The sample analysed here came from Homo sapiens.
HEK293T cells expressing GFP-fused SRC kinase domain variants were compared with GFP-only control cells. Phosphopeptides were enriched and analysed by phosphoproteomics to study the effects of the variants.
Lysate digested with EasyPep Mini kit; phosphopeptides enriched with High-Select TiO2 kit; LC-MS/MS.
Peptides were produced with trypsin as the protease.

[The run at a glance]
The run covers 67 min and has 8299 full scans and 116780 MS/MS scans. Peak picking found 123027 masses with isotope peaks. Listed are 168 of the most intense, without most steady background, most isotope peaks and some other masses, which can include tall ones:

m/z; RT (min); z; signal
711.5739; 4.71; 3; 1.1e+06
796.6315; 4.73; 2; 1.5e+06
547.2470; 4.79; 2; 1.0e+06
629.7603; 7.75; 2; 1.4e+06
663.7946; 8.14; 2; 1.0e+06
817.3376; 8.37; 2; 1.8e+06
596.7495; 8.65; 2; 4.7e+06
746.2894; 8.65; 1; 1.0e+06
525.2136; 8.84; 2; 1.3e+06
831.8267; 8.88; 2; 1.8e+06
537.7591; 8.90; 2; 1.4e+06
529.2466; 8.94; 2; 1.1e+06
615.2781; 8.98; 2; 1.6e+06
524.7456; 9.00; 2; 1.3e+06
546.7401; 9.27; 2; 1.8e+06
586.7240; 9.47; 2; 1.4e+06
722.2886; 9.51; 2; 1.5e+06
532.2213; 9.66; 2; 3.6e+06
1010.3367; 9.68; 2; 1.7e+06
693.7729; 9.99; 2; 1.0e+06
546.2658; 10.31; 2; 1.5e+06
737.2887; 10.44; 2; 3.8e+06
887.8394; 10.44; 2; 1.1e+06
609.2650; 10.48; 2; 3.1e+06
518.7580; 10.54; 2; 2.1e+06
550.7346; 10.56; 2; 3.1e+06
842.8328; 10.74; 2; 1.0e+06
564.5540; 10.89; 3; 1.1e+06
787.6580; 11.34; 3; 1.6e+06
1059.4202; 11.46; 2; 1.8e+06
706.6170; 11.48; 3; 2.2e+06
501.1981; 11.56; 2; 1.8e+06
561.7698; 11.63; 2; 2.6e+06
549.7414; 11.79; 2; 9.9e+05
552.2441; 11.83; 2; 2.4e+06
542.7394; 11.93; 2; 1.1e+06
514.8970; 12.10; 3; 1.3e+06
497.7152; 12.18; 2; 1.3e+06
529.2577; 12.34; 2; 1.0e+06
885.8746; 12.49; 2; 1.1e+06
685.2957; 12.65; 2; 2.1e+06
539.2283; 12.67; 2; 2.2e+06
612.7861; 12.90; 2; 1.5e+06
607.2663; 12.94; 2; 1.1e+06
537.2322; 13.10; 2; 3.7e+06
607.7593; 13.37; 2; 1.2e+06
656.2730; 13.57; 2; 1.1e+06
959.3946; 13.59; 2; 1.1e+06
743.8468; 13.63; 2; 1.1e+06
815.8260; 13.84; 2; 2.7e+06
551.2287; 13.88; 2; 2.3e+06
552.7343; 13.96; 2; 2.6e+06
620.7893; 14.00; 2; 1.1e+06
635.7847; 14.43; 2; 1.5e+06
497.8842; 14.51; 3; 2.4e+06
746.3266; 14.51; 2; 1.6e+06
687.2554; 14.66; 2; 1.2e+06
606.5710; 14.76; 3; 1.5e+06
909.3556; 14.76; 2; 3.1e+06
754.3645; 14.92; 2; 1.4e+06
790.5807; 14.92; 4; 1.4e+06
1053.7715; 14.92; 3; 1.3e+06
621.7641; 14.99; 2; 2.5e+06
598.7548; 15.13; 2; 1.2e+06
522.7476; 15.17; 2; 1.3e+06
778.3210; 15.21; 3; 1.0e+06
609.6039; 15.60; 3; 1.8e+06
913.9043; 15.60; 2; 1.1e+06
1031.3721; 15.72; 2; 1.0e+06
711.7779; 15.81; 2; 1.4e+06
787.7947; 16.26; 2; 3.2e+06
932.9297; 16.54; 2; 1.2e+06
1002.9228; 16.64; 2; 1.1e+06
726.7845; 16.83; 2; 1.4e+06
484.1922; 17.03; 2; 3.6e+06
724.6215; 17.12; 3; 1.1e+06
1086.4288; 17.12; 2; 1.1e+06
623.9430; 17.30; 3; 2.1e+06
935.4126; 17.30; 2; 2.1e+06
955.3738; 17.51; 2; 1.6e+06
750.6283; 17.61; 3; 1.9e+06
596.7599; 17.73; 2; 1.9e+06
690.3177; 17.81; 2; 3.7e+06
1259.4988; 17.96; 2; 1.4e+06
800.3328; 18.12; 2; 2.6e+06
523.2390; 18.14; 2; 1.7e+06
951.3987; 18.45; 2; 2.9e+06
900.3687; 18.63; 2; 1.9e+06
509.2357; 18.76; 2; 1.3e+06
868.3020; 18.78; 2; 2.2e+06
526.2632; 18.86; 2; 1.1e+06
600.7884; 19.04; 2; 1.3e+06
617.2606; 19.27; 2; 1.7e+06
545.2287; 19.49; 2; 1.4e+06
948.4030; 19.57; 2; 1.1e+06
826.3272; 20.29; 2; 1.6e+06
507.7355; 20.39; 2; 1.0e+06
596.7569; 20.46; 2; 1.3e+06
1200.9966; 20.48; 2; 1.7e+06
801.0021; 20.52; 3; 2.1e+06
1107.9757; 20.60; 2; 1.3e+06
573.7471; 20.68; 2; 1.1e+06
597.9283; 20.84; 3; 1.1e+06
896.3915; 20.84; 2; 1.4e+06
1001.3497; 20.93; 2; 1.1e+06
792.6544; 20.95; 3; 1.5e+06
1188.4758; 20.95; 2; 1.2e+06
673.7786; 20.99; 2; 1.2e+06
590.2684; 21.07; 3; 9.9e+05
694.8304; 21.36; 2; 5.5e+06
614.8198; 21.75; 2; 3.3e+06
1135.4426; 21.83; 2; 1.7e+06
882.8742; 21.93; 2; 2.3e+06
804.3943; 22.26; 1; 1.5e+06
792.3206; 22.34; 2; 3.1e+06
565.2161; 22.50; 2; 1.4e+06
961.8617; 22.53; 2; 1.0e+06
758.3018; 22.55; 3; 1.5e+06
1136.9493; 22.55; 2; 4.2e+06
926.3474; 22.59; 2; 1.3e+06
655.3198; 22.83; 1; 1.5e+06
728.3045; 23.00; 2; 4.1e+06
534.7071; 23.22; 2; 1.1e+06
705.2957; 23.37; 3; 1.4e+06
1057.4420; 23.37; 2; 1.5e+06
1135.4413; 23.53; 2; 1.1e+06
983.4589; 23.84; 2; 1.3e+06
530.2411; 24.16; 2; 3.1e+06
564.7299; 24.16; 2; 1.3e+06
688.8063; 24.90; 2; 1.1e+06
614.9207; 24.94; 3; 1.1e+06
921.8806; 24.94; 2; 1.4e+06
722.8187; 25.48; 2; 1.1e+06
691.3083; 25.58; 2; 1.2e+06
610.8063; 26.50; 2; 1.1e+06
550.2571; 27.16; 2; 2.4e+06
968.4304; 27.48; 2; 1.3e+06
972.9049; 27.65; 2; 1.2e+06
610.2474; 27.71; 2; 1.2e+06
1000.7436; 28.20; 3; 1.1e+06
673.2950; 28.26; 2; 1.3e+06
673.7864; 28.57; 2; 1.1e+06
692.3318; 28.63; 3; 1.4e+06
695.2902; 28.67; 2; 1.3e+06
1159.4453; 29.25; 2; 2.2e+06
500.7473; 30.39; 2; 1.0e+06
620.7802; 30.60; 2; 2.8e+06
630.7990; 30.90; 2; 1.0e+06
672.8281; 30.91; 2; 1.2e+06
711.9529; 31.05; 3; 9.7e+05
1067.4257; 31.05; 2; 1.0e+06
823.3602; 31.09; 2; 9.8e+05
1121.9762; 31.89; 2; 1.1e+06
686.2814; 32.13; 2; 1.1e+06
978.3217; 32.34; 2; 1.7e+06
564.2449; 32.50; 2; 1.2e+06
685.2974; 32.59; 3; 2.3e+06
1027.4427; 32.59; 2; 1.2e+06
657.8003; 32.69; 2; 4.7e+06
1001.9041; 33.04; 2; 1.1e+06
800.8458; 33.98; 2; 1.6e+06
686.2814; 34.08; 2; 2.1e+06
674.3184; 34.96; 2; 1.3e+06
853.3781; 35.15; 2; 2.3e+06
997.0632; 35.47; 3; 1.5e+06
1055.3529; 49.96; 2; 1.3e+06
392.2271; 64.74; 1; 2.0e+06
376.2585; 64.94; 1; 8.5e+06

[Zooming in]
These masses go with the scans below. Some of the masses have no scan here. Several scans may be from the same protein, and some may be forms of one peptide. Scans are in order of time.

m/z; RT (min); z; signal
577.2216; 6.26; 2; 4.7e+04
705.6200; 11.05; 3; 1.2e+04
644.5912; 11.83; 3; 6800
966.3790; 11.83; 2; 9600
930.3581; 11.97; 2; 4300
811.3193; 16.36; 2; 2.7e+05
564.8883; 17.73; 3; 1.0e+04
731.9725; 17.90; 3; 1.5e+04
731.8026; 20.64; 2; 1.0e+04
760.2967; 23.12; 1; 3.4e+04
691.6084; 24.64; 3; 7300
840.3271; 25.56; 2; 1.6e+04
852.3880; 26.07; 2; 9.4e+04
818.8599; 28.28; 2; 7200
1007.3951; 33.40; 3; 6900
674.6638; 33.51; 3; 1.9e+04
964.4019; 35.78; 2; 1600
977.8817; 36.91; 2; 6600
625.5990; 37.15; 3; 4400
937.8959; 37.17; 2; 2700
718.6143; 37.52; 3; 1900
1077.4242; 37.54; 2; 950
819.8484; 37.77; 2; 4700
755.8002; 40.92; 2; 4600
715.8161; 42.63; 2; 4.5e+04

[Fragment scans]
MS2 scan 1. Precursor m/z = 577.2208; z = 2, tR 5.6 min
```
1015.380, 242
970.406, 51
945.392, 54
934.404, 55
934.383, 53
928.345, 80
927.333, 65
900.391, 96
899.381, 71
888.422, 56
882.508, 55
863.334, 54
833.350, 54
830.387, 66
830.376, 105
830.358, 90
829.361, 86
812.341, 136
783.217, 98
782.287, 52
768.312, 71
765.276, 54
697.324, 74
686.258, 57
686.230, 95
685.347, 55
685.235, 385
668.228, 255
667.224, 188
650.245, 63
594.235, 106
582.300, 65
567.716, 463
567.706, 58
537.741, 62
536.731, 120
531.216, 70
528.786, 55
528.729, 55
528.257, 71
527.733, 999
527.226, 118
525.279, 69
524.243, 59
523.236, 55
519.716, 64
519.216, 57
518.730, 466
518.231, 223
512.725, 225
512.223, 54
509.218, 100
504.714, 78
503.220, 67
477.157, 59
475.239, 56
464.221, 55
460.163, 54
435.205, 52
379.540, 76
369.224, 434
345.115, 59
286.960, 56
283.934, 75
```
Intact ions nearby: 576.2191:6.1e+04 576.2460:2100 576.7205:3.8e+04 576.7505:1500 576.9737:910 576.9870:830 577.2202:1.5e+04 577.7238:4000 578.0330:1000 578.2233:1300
Fragment assignments: no assignments
Proposed peptides: not identified

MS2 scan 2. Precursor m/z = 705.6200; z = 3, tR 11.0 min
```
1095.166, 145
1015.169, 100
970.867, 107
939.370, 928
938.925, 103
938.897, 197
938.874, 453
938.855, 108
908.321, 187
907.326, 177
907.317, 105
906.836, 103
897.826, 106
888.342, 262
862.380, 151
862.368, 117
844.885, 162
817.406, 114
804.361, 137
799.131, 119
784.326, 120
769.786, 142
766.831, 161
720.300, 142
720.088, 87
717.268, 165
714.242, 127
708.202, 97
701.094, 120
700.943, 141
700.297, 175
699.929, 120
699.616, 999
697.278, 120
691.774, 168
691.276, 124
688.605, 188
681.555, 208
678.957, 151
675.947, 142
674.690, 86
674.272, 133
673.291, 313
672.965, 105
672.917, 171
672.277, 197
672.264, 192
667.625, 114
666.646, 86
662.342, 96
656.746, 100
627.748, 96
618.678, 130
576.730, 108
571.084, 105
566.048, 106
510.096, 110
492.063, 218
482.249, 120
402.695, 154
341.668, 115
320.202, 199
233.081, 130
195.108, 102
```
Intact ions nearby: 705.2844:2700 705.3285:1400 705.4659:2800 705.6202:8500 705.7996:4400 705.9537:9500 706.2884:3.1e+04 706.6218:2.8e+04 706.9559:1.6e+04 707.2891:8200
Fragment assignments:
- 804.361: y6
- 402.695: y6^2+
- 717.268: y10^2+
- 888.342: y13^2+ +GER
- 938.874: y14^2+ +T
- 341.668: b6^2+
- 906.836: b14^2+
- 970.867: b15^2+ +K
- 897.826: b14-H2O^2+
- 672.965: precursor-H3PO4^3+
- 699.616: precursor-H2O^3+
- 939.370: y14^2+ iso1
Proposed peptides:
1) THTGERPY[Phospho]EC[Carbamidomethyl]PEC[Carbamidomethyl]DKR	highly likely, 90%
Source protein: Zinc finger protein 771 (ZNF771, Q7L3S4)

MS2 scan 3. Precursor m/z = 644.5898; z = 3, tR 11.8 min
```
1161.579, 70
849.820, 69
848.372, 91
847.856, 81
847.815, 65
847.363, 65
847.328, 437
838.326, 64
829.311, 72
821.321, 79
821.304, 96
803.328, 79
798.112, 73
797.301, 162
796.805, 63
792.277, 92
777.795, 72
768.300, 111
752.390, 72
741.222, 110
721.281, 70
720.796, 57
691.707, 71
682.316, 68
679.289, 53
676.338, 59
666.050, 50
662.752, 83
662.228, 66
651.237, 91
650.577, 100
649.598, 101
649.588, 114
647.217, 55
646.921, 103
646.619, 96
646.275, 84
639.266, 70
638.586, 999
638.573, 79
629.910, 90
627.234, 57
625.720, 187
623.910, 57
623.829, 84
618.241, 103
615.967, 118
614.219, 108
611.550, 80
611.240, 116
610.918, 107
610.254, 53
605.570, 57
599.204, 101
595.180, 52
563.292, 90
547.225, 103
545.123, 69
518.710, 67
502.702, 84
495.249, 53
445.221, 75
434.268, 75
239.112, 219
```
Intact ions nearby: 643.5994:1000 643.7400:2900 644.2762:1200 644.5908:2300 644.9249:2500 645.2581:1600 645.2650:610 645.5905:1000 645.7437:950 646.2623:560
Fragment assignments:
- 679.289: y6
- 625.720: y10^2+
- 768.300: y12^2+ +ER
- 796.805: y13^2+ +G
- 847.328: y14^2+ +T
- 239.112: b2 +TH
- 682.316: b6
- 547.225: b9^2+ +PY[Phospho]A
- 627.234: b10^2+ +C[Carbamidomethyl]
- 662.752: b11^2+ +A
- 821.304: y7-H2O
- 838.326: y14-H2O^2+
- 502.702: b8-H2O^2+
- 618.241: b10-H2O^2+
- 638.586: precursor-H2O^3+
Proposed peptides:
1) THTGERPY[Phospho]AC[Carbamidomethyl]ADC[Carbamidomethyl]GTR	highly likely, 90%
Source protein: Zinc finger protein 771 (ZNF771, Q7L3S4)

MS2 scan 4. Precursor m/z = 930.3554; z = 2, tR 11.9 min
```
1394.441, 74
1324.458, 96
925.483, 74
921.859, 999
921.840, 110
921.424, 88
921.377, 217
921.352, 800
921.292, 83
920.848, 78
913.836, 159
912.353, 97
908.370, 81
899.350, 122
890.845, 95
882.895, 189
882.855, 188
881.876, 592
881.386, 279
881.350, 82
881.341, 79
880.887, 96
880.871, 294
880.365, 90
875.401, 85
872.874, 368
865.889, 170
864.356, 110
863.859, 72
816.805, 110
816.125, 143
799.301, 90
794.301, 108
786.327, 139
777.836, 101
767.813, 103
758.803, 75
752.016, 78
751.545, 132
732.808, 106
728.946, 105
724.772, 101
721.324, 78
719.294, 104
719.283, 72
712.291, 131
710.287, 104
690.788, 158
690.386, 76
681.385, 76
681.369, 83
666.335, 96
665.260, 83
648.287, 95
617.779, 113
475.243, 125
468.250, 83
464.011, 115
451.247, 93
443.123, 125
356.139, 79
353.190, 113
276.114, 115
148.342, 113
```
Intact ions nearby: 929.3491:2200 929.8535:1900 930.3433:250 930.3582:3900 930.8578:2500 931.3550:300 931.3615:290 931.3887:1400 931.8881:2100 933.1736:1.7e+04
Fragment assignments:
- 468.250: y4
- 681.369: y6 +NV
- 276.114: b3 +STS
- 443.123: b4 +S[Phospho]
- 353.190: y3-H2O
- 786.327: y14-H3PO4^2+
- 880.365: precursor-H3PO4^2+
- 920.848: precursor-NH3^2+
- 880.871: precursor-H3PO4^2+ iso1
- 921.352: precursor-NH3^2+ iso1
Proposed peptides:
1) STSS[Phospho]ETDC[Carbamidomethyl]NDNVPSHK selected as M+2	less likely, 15%
2) STSSET[Phospho]DC[Carbamidomethyl]NDNVPSHK selected as M+2	less likely, 15%
3) S[Phospho]TSSETDC[Carbamidomethyl]NDNVPSHK selected as M+2	less likely, 15%
4) STS[Phospho]SETDC[Carbamidomethyl]NDNVPSHK selected as M+2	less likely, 5%
Source protein: GRB2-associated-binding protein 1 (GAB1, Q13480), if the peptide is right

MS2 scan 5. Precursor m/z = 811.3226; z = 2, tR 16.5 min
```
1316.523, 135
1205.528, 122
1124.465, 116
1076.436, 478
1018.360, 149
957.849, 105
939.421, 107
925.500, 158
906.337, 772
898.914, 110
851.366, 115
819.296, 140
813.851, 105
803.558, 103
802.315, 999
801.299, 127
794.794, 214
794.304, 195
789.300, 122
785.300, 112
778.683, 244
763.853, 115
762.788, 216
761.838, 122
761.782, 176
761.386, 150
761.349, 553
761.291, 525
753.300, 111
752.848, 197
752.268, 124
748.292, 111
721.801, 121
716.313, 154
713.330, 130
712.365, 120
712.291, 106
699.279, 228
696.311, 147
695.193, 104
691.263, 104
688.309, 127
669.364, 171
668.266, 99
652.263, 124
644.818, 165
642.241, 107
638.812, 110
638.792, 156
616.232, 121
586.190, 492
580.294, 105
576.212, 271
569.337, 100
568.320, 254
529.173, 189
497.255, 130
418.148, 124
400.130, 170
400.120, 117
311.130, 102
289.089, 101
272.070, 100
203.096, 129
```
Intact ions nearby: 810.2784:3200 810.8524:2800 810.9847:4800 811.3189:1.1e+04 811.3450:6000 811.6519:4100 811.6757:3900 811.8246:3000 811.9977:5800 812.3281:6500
Fragment assignments:
- 418.148: y2 +Y[Phospho]R
- 576.212: y4 +SA
- 819.296: y6 +EN
- 906.337: y7 +S
- 1076.436: y9 +GL
- 716.313: b6
- 801.299: y6-H2O
- 1316.523: y11-NH3
- 272.070: b2-NH3
- 400.130: b3-NH3
- 529.173: b4-NH3
- 586.190: b5-NH3
- 699.279: b6-NH3
- 688.309: a6
- 802.315: precursor-H2O^2+
Proposed peptides:
1) QC[Carbamidomethyl]QEGLSENSAY[Phospho]R	highly likely, 90%
Source protein: YY1-associated protein 1 (YY1AP1, Q9H869)

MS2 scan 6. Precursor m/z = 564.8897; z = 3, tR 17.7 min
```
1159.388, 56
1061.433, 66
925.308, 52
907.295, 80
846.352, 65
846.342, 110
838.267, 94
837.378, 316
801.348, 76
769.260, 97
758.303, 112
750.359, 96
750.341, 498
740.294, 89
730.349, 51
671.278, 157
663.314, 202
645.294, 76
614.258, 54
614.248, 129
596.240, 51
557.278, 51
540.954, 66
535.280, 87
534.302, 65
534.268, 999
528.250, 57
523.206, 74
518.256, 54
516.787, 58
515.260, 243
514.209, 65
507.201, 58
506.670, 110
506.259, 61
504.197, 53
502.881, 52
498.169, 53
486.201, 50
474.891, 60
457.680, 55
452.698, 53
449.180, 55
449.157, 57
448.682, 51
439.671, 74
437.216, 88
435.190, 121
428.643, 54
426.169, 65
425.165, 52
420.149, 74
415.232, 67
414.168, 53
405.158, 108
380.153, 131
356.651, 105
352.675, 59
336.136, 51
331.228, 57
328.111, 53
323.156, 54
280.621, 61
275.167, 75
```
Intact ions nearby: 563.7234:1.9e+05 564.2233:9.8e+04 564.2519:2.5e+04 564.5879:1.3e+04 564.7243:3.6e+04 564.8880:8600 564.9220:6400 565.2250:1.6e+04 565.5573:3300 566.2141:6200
Fragment assignments:
- 437.216: y3 +FDR
- 534.268: y4 +P
- 663.314: y5 +E
- 750.341: y6 +S
- 837.378: y7 +S
- 328.111: b5^2+
- 769.260: b7 +GG
- 428.643: b8^2+ +S
- 1159.388: b11 +SSE
- 645.294: y5-H2O
- 323.156: y5-H2O^2+
- 614.248: b6-H3PO4
- 671.278: b7-H3PO4
- 336.136: b7-H3PO4^2+
- 758.303: b8-H3PO4
- 838.267: b8-H2O
- 925.308: b9-H2O
- 506.670: b10-H2O^2+
- 1061.433: b11-H3PO4
Proposed peptides:
1) ERS[Phospho]DSGGSSSEPFDR	about even, 50%
2) ERSDS[Phospho]GGSSSEPFDR	about even, 45%
Source protein: Protein PRRC2A (PRRC2A, P48634)

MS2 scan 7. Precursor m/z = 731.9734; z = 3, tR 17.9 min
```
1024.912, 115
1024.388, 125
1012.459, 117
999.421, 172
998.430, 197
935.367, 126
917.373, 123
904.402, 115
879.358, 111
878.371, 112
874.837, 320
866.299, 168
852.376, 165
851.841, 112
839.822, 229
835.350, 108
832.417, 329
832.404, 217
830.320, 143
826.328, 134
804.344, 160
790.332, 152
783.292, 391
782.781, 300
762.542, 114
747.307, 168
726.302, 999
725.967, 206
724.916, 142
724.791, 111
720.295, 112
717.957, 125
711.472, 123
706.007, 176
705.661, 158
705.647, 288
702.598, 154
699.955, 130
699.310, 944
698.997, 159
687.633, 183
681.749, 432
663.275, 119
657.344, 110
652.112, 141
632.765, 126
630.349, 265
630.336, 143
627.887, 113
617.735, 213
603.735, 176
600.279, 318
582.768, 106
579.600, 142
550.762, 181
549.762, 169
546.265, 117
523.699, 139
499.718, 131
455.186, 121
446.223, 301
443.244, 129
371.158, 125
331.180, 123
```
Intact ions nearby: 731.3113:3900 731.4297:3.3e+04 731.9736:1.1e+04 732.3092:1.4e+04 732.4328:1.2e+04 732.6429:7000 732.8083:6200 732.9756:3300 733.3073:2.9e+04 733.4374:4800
Fragment assignments:
- 446.223: y4
- 630.349: y6 +LA
- 832.404: y8 +SD
- 549.762: y10^2+ +HE
- 600.279: y11^2+ +T
- 935.367: y17^2+
- 699.310: b7
- 866.299: b8 +S[Phospho]
- 681.749: b12^2+
- 782.781: b14^2+ +SD
- 874.837: b16^2+ +LA
- 1024.388: b19^2+ +PSD
- 998.430: b10-H3PO4
- 499.718: b10-H3PO4^2+
- 632.765: b12-H3PO4^2+
- 790.332: b15-H3PO4^2+
- 830.320: b15-H2O^2+
- 725.967: precursor-H2O^3+
- 726.302: precursor-NH3^3+
- 371.158: int(APSD)
- 455.186: int(THES)
Proposed peptides:
1) [Gln->pyro-Glu]-QRGSETGS[Phospho]ETHESDLAPSDK	about even, 40%
2) [Gln->pyro-Glu]-QRGS[Phospho]ETGSETHESDLAPSDK	less likely, 35%
3) [Gln->pyro-Glu]-QRGSET[Phospho]GSETHESDLAPSDK	less likely, 15%
Source protein: Protein PRRC2A (PRRC2A, P48634)

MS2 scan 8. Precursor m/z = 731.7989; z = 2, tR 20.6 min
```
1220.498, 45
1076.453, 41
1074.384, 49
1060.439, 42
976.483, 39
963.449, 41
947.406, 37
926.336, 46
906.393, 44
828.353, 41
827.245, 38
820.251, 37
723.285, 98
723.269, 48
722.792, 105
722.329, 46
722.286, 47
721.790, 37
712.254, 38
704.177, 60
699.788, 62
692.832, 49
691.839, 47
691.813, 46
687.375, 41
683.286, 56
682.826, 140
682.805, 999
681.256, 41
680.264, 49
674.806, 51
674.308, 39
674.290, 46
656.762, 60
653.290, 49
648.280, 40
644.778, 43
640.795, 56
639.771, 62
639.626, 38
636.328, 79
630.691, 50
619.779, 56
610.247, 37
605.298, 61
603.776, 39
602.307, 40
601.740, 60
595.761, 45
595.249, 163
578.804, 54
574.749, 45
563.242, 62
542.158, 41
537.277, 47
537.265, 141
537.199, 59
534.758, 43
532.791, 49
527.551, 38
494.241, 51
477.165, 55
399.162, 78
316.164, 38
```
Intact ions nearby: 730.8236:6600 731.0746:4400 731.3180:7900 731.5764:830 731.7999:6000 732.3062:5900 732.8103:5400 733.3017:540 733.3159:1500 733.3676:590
Fragment assignments: no assignments
Proposed peptides: no reliable match

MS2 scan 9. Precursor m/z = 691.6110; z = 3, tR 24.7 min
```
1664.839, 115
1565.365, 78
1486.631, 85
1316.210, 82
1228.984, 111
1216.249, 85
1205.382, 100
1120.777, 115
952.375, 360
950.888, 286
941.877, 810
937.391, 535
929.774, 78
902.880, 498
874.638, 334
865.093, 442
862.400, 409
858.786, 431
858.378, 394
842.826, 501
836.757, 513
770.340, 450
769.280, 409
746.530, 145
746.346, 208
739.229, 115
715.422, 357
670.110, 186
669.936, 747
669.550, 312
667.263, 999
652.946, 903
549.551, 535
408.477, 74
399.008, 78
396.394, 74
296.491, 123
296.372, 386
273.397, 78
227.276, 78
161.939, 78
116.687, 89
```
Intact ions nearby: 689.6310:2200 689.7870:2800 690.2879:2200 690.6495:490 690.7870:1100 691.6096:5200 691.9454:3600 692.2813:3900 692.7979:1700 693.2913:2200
Fragment assignments:
- 858.378: y6
- 842.826: y13^2+
- 862.400: b8
- 858.786: b14^2+
- 941.877: y15-H2O^2+
- 937.391: y16-H3PO4^2+
Proposed peptides:
1) TASETRSEGS[Phospho]EY[Phospho]EEIPK	more likely than not, 70%
2) TASETRS[Phospho]EGSEY[Phospho]EEIPK	less likely, 10%
Source protein: Protein PRRC2A (PRRC2A, P48634), if the peptide is right

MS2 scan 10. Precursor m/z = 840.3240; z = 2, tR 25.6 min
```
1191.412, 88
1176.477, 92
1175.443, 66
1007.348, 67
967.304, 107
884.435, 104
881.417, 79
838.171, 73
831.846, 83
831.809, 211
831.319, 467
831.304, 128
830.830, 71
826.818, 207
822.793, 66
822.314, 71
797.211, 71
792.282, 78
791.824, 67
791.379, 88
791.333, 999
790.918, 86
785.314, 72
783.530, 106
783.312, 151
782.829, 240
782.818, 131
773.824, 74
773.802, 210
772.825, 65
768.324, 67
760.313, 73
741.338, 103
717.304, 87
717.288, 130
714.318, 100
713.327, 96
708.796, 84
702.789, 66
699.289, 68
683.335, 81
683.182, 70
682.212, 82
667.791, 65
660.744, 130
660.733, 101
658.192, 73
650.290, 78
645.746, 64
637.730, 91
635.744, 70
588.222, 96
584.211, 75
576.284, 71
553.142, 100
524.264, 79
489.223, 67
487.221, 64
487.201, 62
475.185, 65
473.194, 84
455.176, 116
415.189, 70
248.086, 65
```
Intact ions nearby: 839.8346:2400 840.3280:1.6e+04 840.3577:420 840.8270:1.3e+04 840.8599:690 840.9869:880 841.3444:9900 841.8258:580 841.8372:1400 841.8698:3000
Fragment assignments:
- 713.327: y7
- 717.288: b15-H3PO4^2+
Proposed peptides:
1) GPEQT[Phospho]ADDADDAAGHK selected as M+2	about even, 60%
Source protein: Regulatory-associated protein of mTOR (RPTOR, Q8N122), if the peptide is right

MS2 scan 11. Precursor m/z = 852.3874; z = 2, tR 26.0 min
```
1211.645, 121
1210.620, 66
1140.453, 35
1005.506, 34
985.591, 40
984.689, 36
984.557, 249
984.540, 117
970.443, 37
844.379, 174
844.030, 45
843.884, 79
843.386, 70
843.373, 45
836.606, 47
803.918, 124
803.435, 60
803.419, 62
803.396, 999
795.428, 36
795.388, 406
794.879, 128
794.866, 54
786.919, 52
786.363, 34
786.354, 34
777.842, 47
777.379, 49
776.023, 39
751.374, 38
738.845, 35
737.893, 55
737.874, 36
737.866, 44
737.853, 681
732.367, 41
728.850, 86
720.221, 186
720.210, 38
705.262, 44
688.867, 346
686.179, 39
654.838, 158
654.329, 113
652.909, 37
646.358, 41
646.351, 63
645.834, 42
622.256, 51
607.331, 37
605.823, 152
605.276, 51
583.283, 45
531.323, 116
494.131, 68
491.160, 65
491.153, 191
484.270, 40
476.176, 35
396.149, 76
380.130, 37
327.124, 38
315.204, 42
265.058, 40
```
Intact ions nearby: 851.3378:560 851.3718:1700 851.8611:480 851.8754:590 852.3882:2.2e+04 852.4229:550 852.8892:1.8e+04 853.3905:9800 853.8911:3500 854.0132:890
Fragment assignments:
- 531.323: y4
- 646.351: y5 +D
- 984.540: y8 +PQL
- 1210.620: y10 +PE
- 605.823: y10^2+
- 737.853: y12^2+ +PS[Phospho]
- 794.866: y13^2+ +N
- 327.124: b3 +DNP
- 494.131: b4 +S[Phospho]
- 720.221: b6 +PE
- 484.270: y8-NH3^2+
- 688.867: y12-H3PO4^2+
- 728.850: y12-H2O^2+
- 786.363: y13-NH3^2+
- 396.149: b4-H3PO4
- 622.256: b6-H3PO4
- 803.396: precursor-H3PO4^2+
- 843.386: precursor-H2O^2+
- 843.884: precursor-NH3^2+
- 265.058: int(PS[Phospho])
- 491.153: int(PS[Phospho]PE)
Proposed peptides:
1) DNPS[Phospho]PEPQLDDIKR	almost certain, 99%
Source protein: ELL-associated factor 1 (EAF1, Q96JC9)

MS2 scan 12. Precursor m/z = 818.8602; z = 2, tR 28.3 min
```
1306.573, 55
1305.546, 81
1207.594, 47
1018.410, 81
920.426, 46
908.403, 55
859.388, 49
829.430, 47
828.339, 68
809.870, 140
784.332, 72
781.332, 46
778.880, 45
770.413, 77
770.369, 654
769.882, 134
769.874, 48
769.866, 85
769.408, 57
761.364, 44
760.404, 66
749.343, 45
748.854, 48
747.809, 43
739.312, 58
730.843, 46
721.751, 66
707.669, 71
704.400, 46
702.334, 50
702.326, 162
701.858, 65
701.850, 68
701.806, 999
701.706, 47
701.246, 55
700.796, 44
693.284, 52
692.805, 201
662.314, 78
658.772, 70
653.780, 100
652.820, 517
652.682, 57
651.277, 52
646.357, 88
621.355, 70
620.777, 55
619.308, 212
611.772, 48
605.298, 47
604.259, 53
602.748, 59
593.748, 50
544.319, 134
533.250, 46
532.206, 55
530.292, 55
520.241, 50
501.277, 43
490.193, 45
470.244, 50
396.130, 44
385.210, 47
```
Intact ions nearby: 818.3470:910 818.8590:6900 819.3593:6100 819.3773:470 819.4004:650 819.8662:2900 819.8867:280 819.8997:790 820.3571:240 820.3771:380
Fragment assignments:
- 544.319: y5
- 1018.410: y8 +C[Carbamidomethyl]FS[Phospho]
- 602.748: y10^2+ +SV
- 1305.546: y11 +T
- 701.806: y12^2+ +P
- 520.241: b5
- 619.308: b6 +V
- 693.284: y6-H2O
- 760.404: y7-H3PO4
- 920.426: y8-H3PO4
- 593.748: y10-H2O^2+
- 1207.594: y11-H3PO4
- 652.820: y12-H3PO4^2+
- 692.805: y12-H2O^2+
- 908.403: b8-H2O
- 769.866: precursor-H3PO4^2+
- 385.210: int(PTSV)
Proposed peptides:
1) AYPTSVC[Carbamidomethyl]FS[Phospho]PDGKK	almost certain, 99%
Source protein: Peptidylprolyl isomerase domain and WD repeat-containing protein 1 (PPWD1, Q96BP3)

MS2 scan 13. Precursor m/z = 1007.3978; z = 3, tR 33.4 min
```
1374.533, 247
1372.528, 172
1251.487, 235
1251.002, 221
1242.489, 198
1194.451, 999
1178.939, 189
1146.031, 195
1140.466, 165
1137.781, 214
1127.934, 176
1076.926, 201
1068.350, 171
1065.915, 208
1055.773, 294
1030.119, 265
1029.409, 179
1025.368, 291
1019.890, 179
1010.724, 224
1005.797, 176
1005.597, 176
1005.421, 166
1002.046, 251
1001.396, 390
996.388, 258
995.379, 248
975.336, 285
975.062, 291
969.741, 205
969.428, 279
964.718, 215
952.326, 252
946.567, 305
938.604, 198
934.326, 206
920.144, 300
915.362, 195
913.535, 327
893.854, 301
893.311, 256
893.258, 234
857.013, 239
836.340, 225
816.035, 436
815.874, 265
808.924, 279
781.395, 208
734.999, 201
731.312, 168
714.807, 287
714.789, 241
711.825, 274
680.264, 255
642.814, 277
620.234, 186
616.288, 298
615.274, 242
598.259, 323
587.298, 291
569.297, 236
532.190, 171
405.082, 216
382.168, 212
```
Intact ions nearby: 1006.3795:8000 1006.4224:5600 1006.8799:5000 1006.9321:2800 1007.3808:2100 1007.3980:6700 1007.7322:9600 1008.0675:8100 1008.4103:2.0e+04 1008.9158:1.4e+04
Fragment assignments:
- 620.234: y4
- 714.789: y12^2+
- 836.340: y14^2+ +GW
- 893.854: y15^2+ +D
- 1194.451: y20^2+
- 1251.002: y21^2+ +L
- 1372.528: y23^2+ +DQ
- 915.362: y23^3+
- 1005.421: b8
- 1029.409: b18^2+
- 1127.934: y19-H2O^2+
- 1242.489: y21-NH3^2+
- 615.274: b5-H2O
- 1001.396: precursor-H2O^3+
Proposed peptides:
1) EFDQLDQENDDGWAGAHEEVDY[Phospho]TEK	highly likely, 90%
Source protein: Protein PRRC2A (PRRC2A, P48634)

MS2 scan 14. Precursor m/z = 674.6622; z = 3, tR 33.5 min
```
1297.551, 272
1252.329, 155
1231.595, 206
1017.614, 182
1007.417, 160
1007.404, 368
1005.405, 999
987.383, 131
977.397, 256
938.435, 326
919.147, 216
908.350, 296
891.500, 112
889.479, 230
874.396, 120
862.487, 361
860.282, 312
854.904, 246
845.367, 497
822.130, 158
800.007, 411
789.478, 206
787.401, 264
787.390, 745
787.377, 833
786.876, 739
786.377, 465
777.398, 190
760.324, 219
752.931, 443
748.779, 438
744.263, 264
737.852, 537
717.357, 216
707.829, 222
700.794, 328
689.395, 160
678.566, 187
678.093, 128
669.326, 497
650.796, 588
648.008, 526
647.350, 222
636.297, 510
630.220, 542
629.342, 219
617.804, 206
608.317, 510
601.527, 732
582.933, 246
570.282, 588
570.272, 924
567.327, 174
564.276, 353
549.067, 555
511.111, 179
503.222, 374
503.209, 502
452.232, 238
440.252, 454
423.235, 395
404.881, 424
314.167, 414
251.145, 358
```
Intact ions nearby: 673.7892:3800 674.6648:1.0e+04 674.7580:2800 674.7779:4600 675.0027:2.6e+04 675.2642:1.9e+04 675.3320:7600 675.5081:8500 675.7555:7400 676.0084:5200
Fragment assignments:
- 908.350: y6
- 1005.405: y7 +P
- 503.209: y7^2+
- 737.852: y11^2+
- 786.377: y12^2+ +P
- 854.904: y13^2+ +H
- 570.272: y13^3+
- 314.167: b3 +AEL
- 647.350: b6 +HPV
- 889.479: b8 +EL
- 874.396: b14^2+
- 938.435: b15^2+ +Q
- 744.263: y5-NH3
- 987.383: y7-H2O
- 629.342: b6-H2O
- 786.876: y12^2+ iso1
- 787.377: y12^2+ iso2
Proposed peptides:
1) AELHPVELKPFQDY[Phospho]QK	almost certain, 99%
Source protein: Protein PRRC2A (PRRC2A, P48634)

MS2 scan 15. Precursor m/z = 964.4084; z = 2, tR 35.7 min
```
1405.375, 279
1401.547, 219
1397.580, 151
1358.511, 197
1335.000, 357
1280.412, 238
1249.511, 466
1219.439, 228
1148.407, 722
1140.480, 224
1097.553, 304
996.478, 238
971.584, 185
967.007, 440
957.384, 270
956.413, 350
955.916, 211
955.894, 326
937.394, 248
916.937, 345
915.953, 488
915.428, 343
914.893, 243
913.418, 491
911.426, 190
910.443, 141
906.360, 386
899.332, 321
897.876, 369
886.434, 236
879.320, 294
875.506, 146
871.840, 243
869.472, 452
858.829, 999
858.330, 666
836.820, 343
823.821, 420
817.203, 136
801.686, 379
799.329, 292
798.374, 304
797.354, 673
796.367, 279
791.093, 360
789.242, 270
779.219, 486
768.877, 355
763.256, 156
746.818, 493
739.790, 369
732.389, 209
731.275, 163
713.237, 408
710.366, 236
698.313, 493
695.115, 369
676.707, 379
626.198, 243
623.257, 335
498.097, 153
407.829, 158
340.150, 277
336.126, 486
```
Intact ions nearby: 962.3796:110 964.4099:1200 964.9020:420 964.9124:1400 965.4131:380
Fragment assignments:
- 1148.407: y8
- 1219.439: y9 +A
- 858.330: y13^2+
- 996.478: b9
- 1397.580: b12 +TY[Phospho]G
- 955.894: precursor-NH3^2+
- 858.829: y13^2+ iso1
Proposed peptides:
1) LVPFDHAESTY[Phospho]GLY[Phospho]R	highly likely, 85%
Source protein: 6-phosphogluconolactonase (PGLS, O95336)

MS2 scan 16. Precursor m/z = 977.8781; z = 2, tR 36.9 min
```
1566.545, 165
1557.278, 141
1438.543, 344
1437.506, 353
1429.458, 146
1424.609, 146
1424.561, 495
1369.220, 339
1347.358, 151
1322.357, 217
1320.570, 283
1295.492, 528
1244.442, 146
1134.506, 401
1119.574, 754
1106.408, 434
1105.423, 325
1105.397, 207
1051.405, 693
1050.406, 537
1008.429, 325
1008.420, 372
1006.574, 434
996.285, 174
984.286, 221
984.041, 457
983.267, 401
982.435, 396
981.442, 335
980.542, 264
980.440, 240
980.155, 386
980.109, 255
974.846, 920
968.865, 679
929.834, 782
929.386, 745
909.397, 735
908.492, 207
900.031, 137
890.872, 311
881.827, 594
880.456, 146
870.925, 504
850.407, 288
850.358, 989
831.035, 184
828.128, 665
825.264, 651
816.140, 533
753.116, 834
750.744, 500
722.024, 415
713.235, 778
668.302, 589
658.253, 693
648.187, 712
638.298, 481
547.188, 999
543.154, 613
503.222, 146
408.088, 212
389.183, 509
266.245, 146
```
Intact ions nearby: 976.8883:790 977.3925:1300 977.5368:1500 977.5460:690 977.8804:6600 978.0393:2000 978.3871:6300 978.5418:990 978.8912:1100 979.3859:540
Fragment assignments:
- 850.358: y6
- 1008.420: y8 +TG
- 1437.506: y10 +Y[Phospho]W
- 1566.545: y11 +E
- 389.183: b4
- 1105.397: b9
- 968.865: precursor-H2O^2+
Proposed peptides:
1) SGMIEY[Phospho]WTGPPHEY[Phospho]K	highly likely, 90%
Source protein: Peptidylprolyl isomerase domain and WD repeat-containing protein 1 (PPWD1, Q96BP3)

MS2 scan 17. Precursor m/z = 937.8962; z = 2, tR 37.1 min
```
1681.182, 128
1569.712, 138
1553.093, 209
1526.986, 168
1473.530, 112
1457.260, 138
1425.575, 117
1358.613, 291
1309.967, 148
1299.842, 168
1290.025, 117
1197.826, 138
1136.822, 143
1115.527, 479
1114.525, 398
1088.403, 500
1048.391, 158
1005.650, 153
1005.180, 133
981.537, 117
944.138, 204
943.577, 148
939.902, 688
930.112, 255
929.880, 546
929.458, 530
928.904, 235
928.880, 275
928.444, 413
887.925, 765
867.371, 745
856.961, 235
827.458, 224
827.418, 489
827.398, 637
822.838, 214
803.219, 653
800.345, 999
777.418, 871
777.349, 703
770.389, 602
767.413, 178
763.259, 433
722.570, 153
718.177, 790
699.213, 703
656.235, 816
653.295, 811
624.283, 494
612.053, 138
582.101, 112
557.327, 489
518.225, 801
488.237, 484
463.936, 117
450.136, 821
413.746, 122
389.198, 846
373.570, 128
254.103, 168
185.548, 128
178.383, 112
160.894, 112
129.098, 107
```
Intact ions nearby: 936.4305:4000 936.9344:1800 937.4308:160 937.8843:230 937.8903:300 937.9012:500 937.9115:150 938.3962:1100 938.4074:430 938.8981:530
Fragment assignments:
- 770.389: y6
- 827.398: y7 +G
- 928.444: y8 +T
- 1114.525: y9 +W
- 800.345: y12^2+ +IEY[Phospho]
- 518.225: b5
- 1048.391: b8 +Y[Phospho]WT
- 928.880: precursor-H2O^2+
- 1115.527: y9 iso1
Proposed peptides:
1) SGMIEY[Phospho]WTGPPHEYK	highly likely, 90%
Source protein: Peptidylprolyl isomerase domain and WD repeat-containing protein 1 (PPWD1, Q96BP3)

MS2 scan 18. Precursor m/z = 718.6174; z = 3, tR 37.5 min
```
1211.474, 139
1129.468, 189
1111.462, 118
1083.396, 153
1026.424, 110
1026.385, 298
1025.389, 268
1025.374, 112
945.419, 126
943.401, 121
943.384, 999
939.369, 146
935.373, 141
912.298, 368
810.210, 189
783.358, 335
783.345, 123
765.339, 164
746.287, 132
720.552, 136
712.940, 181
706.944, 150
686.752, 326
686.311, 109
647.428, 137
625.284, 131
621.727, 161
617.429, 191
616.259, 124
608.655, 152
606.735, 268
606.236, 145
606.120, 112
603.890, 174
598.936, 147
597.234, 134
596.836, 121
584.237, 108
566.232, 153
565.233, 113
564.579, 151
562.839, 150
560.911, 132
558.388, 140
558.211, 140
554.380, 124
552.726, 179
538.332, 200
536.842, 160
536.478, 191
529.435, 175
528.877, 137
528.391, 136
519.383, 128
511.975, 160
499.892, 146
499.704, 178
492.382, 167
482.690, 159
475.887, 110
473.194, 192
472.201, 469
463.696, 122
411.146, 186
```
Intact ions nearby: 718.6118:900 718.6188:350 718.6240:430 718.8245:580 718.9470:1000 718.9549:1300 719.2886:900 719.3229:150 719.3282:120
Fragment assignments:
- 625.284: y5
- 783.358: y7 +GT
- 943.384: y8 +C[Carbamidomethyl]
- 472.201: y8^2+
- 1129.468: y9 +W
- 565.233: y9^2+
- 912.298: b6
- 1025.374: b7 +I
- 1211.474: b8 +W
- 606.236: b8^2+
- 765.339: y7-H2O
- 1111.462: y9-H2O
- 939.369: y14-H2O^2+
- 597.234: b8-H2O^2+
- 712.940: precursor-NH3^3+
Proposed peptides:
1) EEHLY[Phospho]C[Carbamidomethyl]IWC[Carbamidomethyl]GTAYEDK	highly likely, 90%
Source protein: G patch domain-containing protein 11 (GPATCH11, Q8N954)

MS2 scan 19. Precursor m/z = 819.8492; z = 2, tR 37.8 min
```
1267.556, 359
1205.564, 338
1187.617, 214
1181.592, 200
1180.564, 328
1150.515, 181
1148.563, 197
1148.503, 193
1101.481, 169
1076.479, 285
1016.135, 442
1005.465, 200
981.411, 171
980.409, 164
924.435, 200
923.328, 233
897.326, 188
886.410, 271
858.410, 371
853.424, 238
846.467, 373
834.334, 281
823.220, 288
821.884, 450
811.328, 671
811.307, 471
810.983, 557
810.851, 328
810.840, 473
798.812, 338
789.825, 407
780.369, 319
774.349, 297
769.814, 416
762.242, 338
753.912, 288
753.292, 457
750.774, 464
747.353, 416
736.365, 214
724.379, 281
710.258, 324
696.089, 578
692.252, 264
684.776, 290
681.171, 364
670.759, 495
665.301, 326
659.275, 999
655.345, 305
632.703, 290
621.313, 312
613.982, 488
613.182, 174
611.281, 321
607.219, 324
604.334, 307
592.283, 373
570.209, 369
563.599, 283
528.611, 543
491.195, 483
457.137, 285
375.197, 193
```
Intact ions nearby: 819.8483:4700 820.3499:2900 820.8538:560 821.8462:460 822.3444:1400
Fragment assignments:
- 491.195: y3 +TY[Phospho]K
- 753.292: y5 +FD
- 980.409: y7 +NL
- 1267.556: y10 +SSL
- 659.275: b5
- 886.410: b7 +NL
- 1148.503: b9 +FD
- 1076.479: y8-NH3
- 858.410: a7
- 810.840: precursor-H2O^2+
- 811.328: precursor-NH3^2+
- 981.411: y7 iso1
Proposed peptides:
1) KY[Phospho]SSLNLFDTY[Phospho]K	highly likely, 90%
Source protein: Protein PRRC2A (PRRC2A, P48634)

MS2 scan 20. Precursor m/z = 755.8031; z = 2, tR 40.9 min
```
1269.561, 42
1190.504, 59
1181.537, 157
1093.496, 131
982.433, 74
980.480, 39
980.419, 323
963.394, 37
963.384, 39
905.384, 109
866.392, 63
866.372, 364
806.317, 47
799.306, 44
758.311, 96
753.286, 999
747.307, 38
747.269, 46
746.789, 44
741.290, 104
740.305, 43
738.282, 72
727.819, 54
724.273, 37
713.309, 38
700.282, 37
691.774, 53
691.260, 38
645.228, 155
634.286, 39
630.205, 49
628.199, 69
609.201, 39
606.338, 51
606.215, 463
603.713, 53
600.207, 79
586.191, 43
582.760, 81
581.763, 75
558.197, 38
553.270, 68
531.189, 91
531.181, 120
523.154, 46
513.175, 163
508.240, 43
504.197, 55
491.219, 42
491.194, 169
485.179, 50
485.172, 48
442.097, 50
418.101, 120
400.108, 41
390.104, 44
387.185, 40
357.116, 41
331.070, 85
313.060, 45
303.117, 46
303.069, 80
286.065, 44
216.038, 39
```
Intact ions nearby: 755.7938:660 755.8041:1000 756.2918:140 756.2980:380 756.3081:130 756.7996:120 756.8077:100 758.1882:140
Compared with scan 19, this peptide measures about 128.09 Da lighter. Recurring here: scan 19's y3, y5 and y7. Moved by the same mass: that scan's b5 to 531.181 (b4 here), b7 to 758.311 (b6 here).
Fragment assignments:
- 491.194: y3 +TY[Phospho]K
- 606.215: y4 +D
- 753.286: y5 +F
- 866.372: y6 +L
- 980.419: y7 +N
- 1093.496: y8 +L
- 634.286: y10^2+ +SS
- 331.070: b2 +Y[Phospho]S
- 418.101: b3 +S
- 531.181: b4 +L
- 645.228: b5 +N
- 758.311: b6 +L
- 905.384: b7 +F
- 963.384: y7-NH3
- 581.763: y9-H2O^2+
- 313.060: b2-H2O
- 513.175: b4-H2O
- 628.199: b5-NH3
- 740.305: b6-H2O
- 741.290: b6-NH3
- 216.038: a1
- 303.069: a2
- 390.104: a3
- 746.789: precursor-H2O^2+
Proposed peptides:
1) Y[Phospho]SSLNLFDTY[Phospho]K	almost certain, 98%
Source protein: Protein PRRC2A (PRRC2A, P48634)

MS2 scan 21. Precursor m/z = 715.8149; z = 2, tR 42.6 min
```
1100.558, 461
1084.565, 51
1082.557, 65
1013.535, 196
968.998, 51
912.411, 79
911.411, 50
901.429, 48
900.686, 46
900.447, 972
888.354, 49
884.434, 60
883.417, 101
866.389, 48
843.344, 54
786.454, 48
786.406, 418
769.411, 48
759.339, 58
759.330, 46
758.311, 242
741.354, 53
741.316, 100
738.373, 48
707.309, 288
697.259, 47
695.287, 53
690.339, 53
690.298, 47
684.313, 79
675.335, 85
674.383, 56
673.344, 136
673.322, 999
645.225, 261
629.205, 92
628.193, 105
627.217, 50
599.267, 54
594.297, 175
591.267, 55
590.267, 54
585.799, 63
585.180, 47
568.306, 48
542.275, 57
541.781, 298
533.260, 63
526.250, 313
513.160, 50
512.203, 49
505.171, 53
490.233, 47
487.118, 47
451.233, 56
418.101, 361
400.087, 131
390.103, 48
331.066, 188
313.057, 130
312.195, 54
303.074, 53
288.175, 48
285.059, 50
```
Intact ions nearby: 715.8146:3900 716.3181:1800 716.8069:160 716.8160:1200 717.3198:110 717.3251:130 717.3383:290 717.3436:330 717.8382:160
Compared with scan 20, this peptide measures about 79.98 Da lighter. Recurring here: that scan's b2, b3, b5 and b6. Moved by the same mass: scan 20's y4 to 526.250, y5 to 673.322, y6 to 786.406, y7 to 900.447, y8 to 1013.535.
Fragment assignments:
- 526.250: y4
- 673.322: y5 +F
- 786.406: y6 +L
- 900.447: y7 +N
- 1013.535: y8 +L
- 1100.558: y9 +S
- 594.297: y10^2+ +S
- 331.066: b2 +Y[Phospho]S
- 418.101: b3 +S
- 645.225: b5 +LN
- 758.311: b6 +L
- 883.417: y7-NH3
- 1082.557: y9-H2O
- 541.781: y9-H2O^2+
- 542.275: y9-NH3^2+
- 585.799: y10-NH3^2+
- 313.057: b2-H2O
- 400.087: b3-H2O
- 627.217: b5-H2O
- 628.193: b5-NH3
- 888.354: b7-NH3
- 303.074: a2
- 390.103: a3
- 707.309: precursor-NH3^2+
- 490.233: int(NLFD)
Proposed peptides:
1) Y[Phospho]SSLNLFDTYK	almost certain, 99%
Source protein: Protein PRRC2A (PRRC2A, P48634)

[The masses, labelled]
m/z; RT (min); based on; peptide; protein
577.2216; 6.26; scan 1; unlabelled; -
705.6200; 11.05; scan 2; THTGERPY[Phospho]EC[Carbamidomethyl]PEC[Carbamidomethyl]DKR; ZNF771
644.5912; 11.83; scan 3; THTGERPY[Phospho]AC[Carbamidomethyl]ADC[Carbamidomethyl]GTR; ZNF771
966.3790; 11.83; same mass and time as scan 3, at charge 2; THTGERPY[Phospho]AC[Carbamidomethyl]ADC[Carbamidomethyl]GTR; ZNF771
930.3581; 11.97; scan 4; STSS[Phospho]ETDC[Carbamidomethyl]NDNVPSHK selected as M+2 (only a guess); GAB1, if the peptide is right
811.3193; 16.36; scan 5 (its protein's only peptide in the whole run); QC[Carbamidomethyl]QEGLSENSAY[Phospho]R; YY1AP1 (rests on one peptide)
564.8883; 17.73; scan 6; ERS[Phospho]DSGGSSSEPFDR (site uncertain); PRRC2A
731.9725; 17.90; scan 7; [Gln->pyro-Glu]-QRGSETGS[Phospho]ETHESDLAPSDK (site uncertain); PRRC2A
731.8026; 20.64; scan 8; unlabelled; -
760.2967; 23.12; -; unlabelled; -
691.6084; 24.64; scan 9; TASETRSEGS[Phospho]EY[Phospho]EEIPK (uncertain); PRRC2A, if the peptide is right
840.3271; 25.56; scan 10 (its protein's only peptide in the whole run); GPEQT[Phospho]ADDADDAAGHK selected as M+2 (uncertain); RPTOR, if the peptide is right (rests on one peptide)
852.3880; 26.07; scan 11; DNPS[Phospho]PEPQLDDIKR; EAF1
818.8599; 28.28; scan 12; AYPTSVC[Carbamidomethyl]FS[Phospho]PDGKK; PPWD1
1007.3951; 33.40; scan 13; EFDQLDQENDDGWAGAHEEVDY[Phospho]TEK; PRRC2A
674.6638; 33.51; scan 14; AELHPVELKPFQDY[Phospho]QK; PRRC2A
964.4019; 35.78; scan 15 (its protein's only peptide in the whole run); LVPFDHAESTY[Phospho]GLY[Phospho]R; PGLS (rests on one peptide)
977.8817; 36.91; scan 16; SGMIEY[Phospho]WTGPPHEY[Phospho]K; PPWD1
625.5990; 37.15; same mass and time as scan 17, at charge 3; SGMIEY[Phospho]WTGPPHEYK; PPWD1
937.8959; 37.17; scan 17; SGMIEY[Phospho]WTGPPHEYK; PPWD1
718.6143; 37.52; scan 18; EEHLY[Phospho]C[Carbamidomethyl]IWC[Carbamidomethyl]GTAYEDK; GPATCH11
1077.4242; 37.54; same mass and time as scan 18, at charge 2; EEHLY[Phospho]C[Carbamidomethyl]IWC[Carbamidomethyl]GTAYEDK; GPATCH11
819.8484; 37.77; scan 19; KY[Phospho]SSLNLFDTY[Phospho]K; PRRC2A
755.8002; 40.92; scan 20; Y[Phospho]SSLNLFDTY[Phospho]K; PRRC2A
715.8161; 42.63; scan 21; Y[Phospho]SSLNLFDTYK; PRRC2A

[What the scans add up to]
- Scans 2 and 3: 2 peptides of Zinc finger protein 771 (ZNF771, Q7L3S4). These scans cover residues 112-127 and 196-211 of its 317 residues.
- Scans 6, 7, 13, 14, 19, 20 and 21: 6 peptides of Protein PRRC2A (PRRC2A, P48634). These scans cover residues 16-27, 314-338, 757-771, 1103-1122 and 2048-2063 of its 2157 residues. Scan 9 may belong here too.
- Scans 12, 16 and 17: 2 peptides of Peptidylprolyl isomerase domain and WD repeat-containing protein 1 (PPWD1, Q96BP3). These scans cover residues 244-258 and 281-294 of its 646 residues.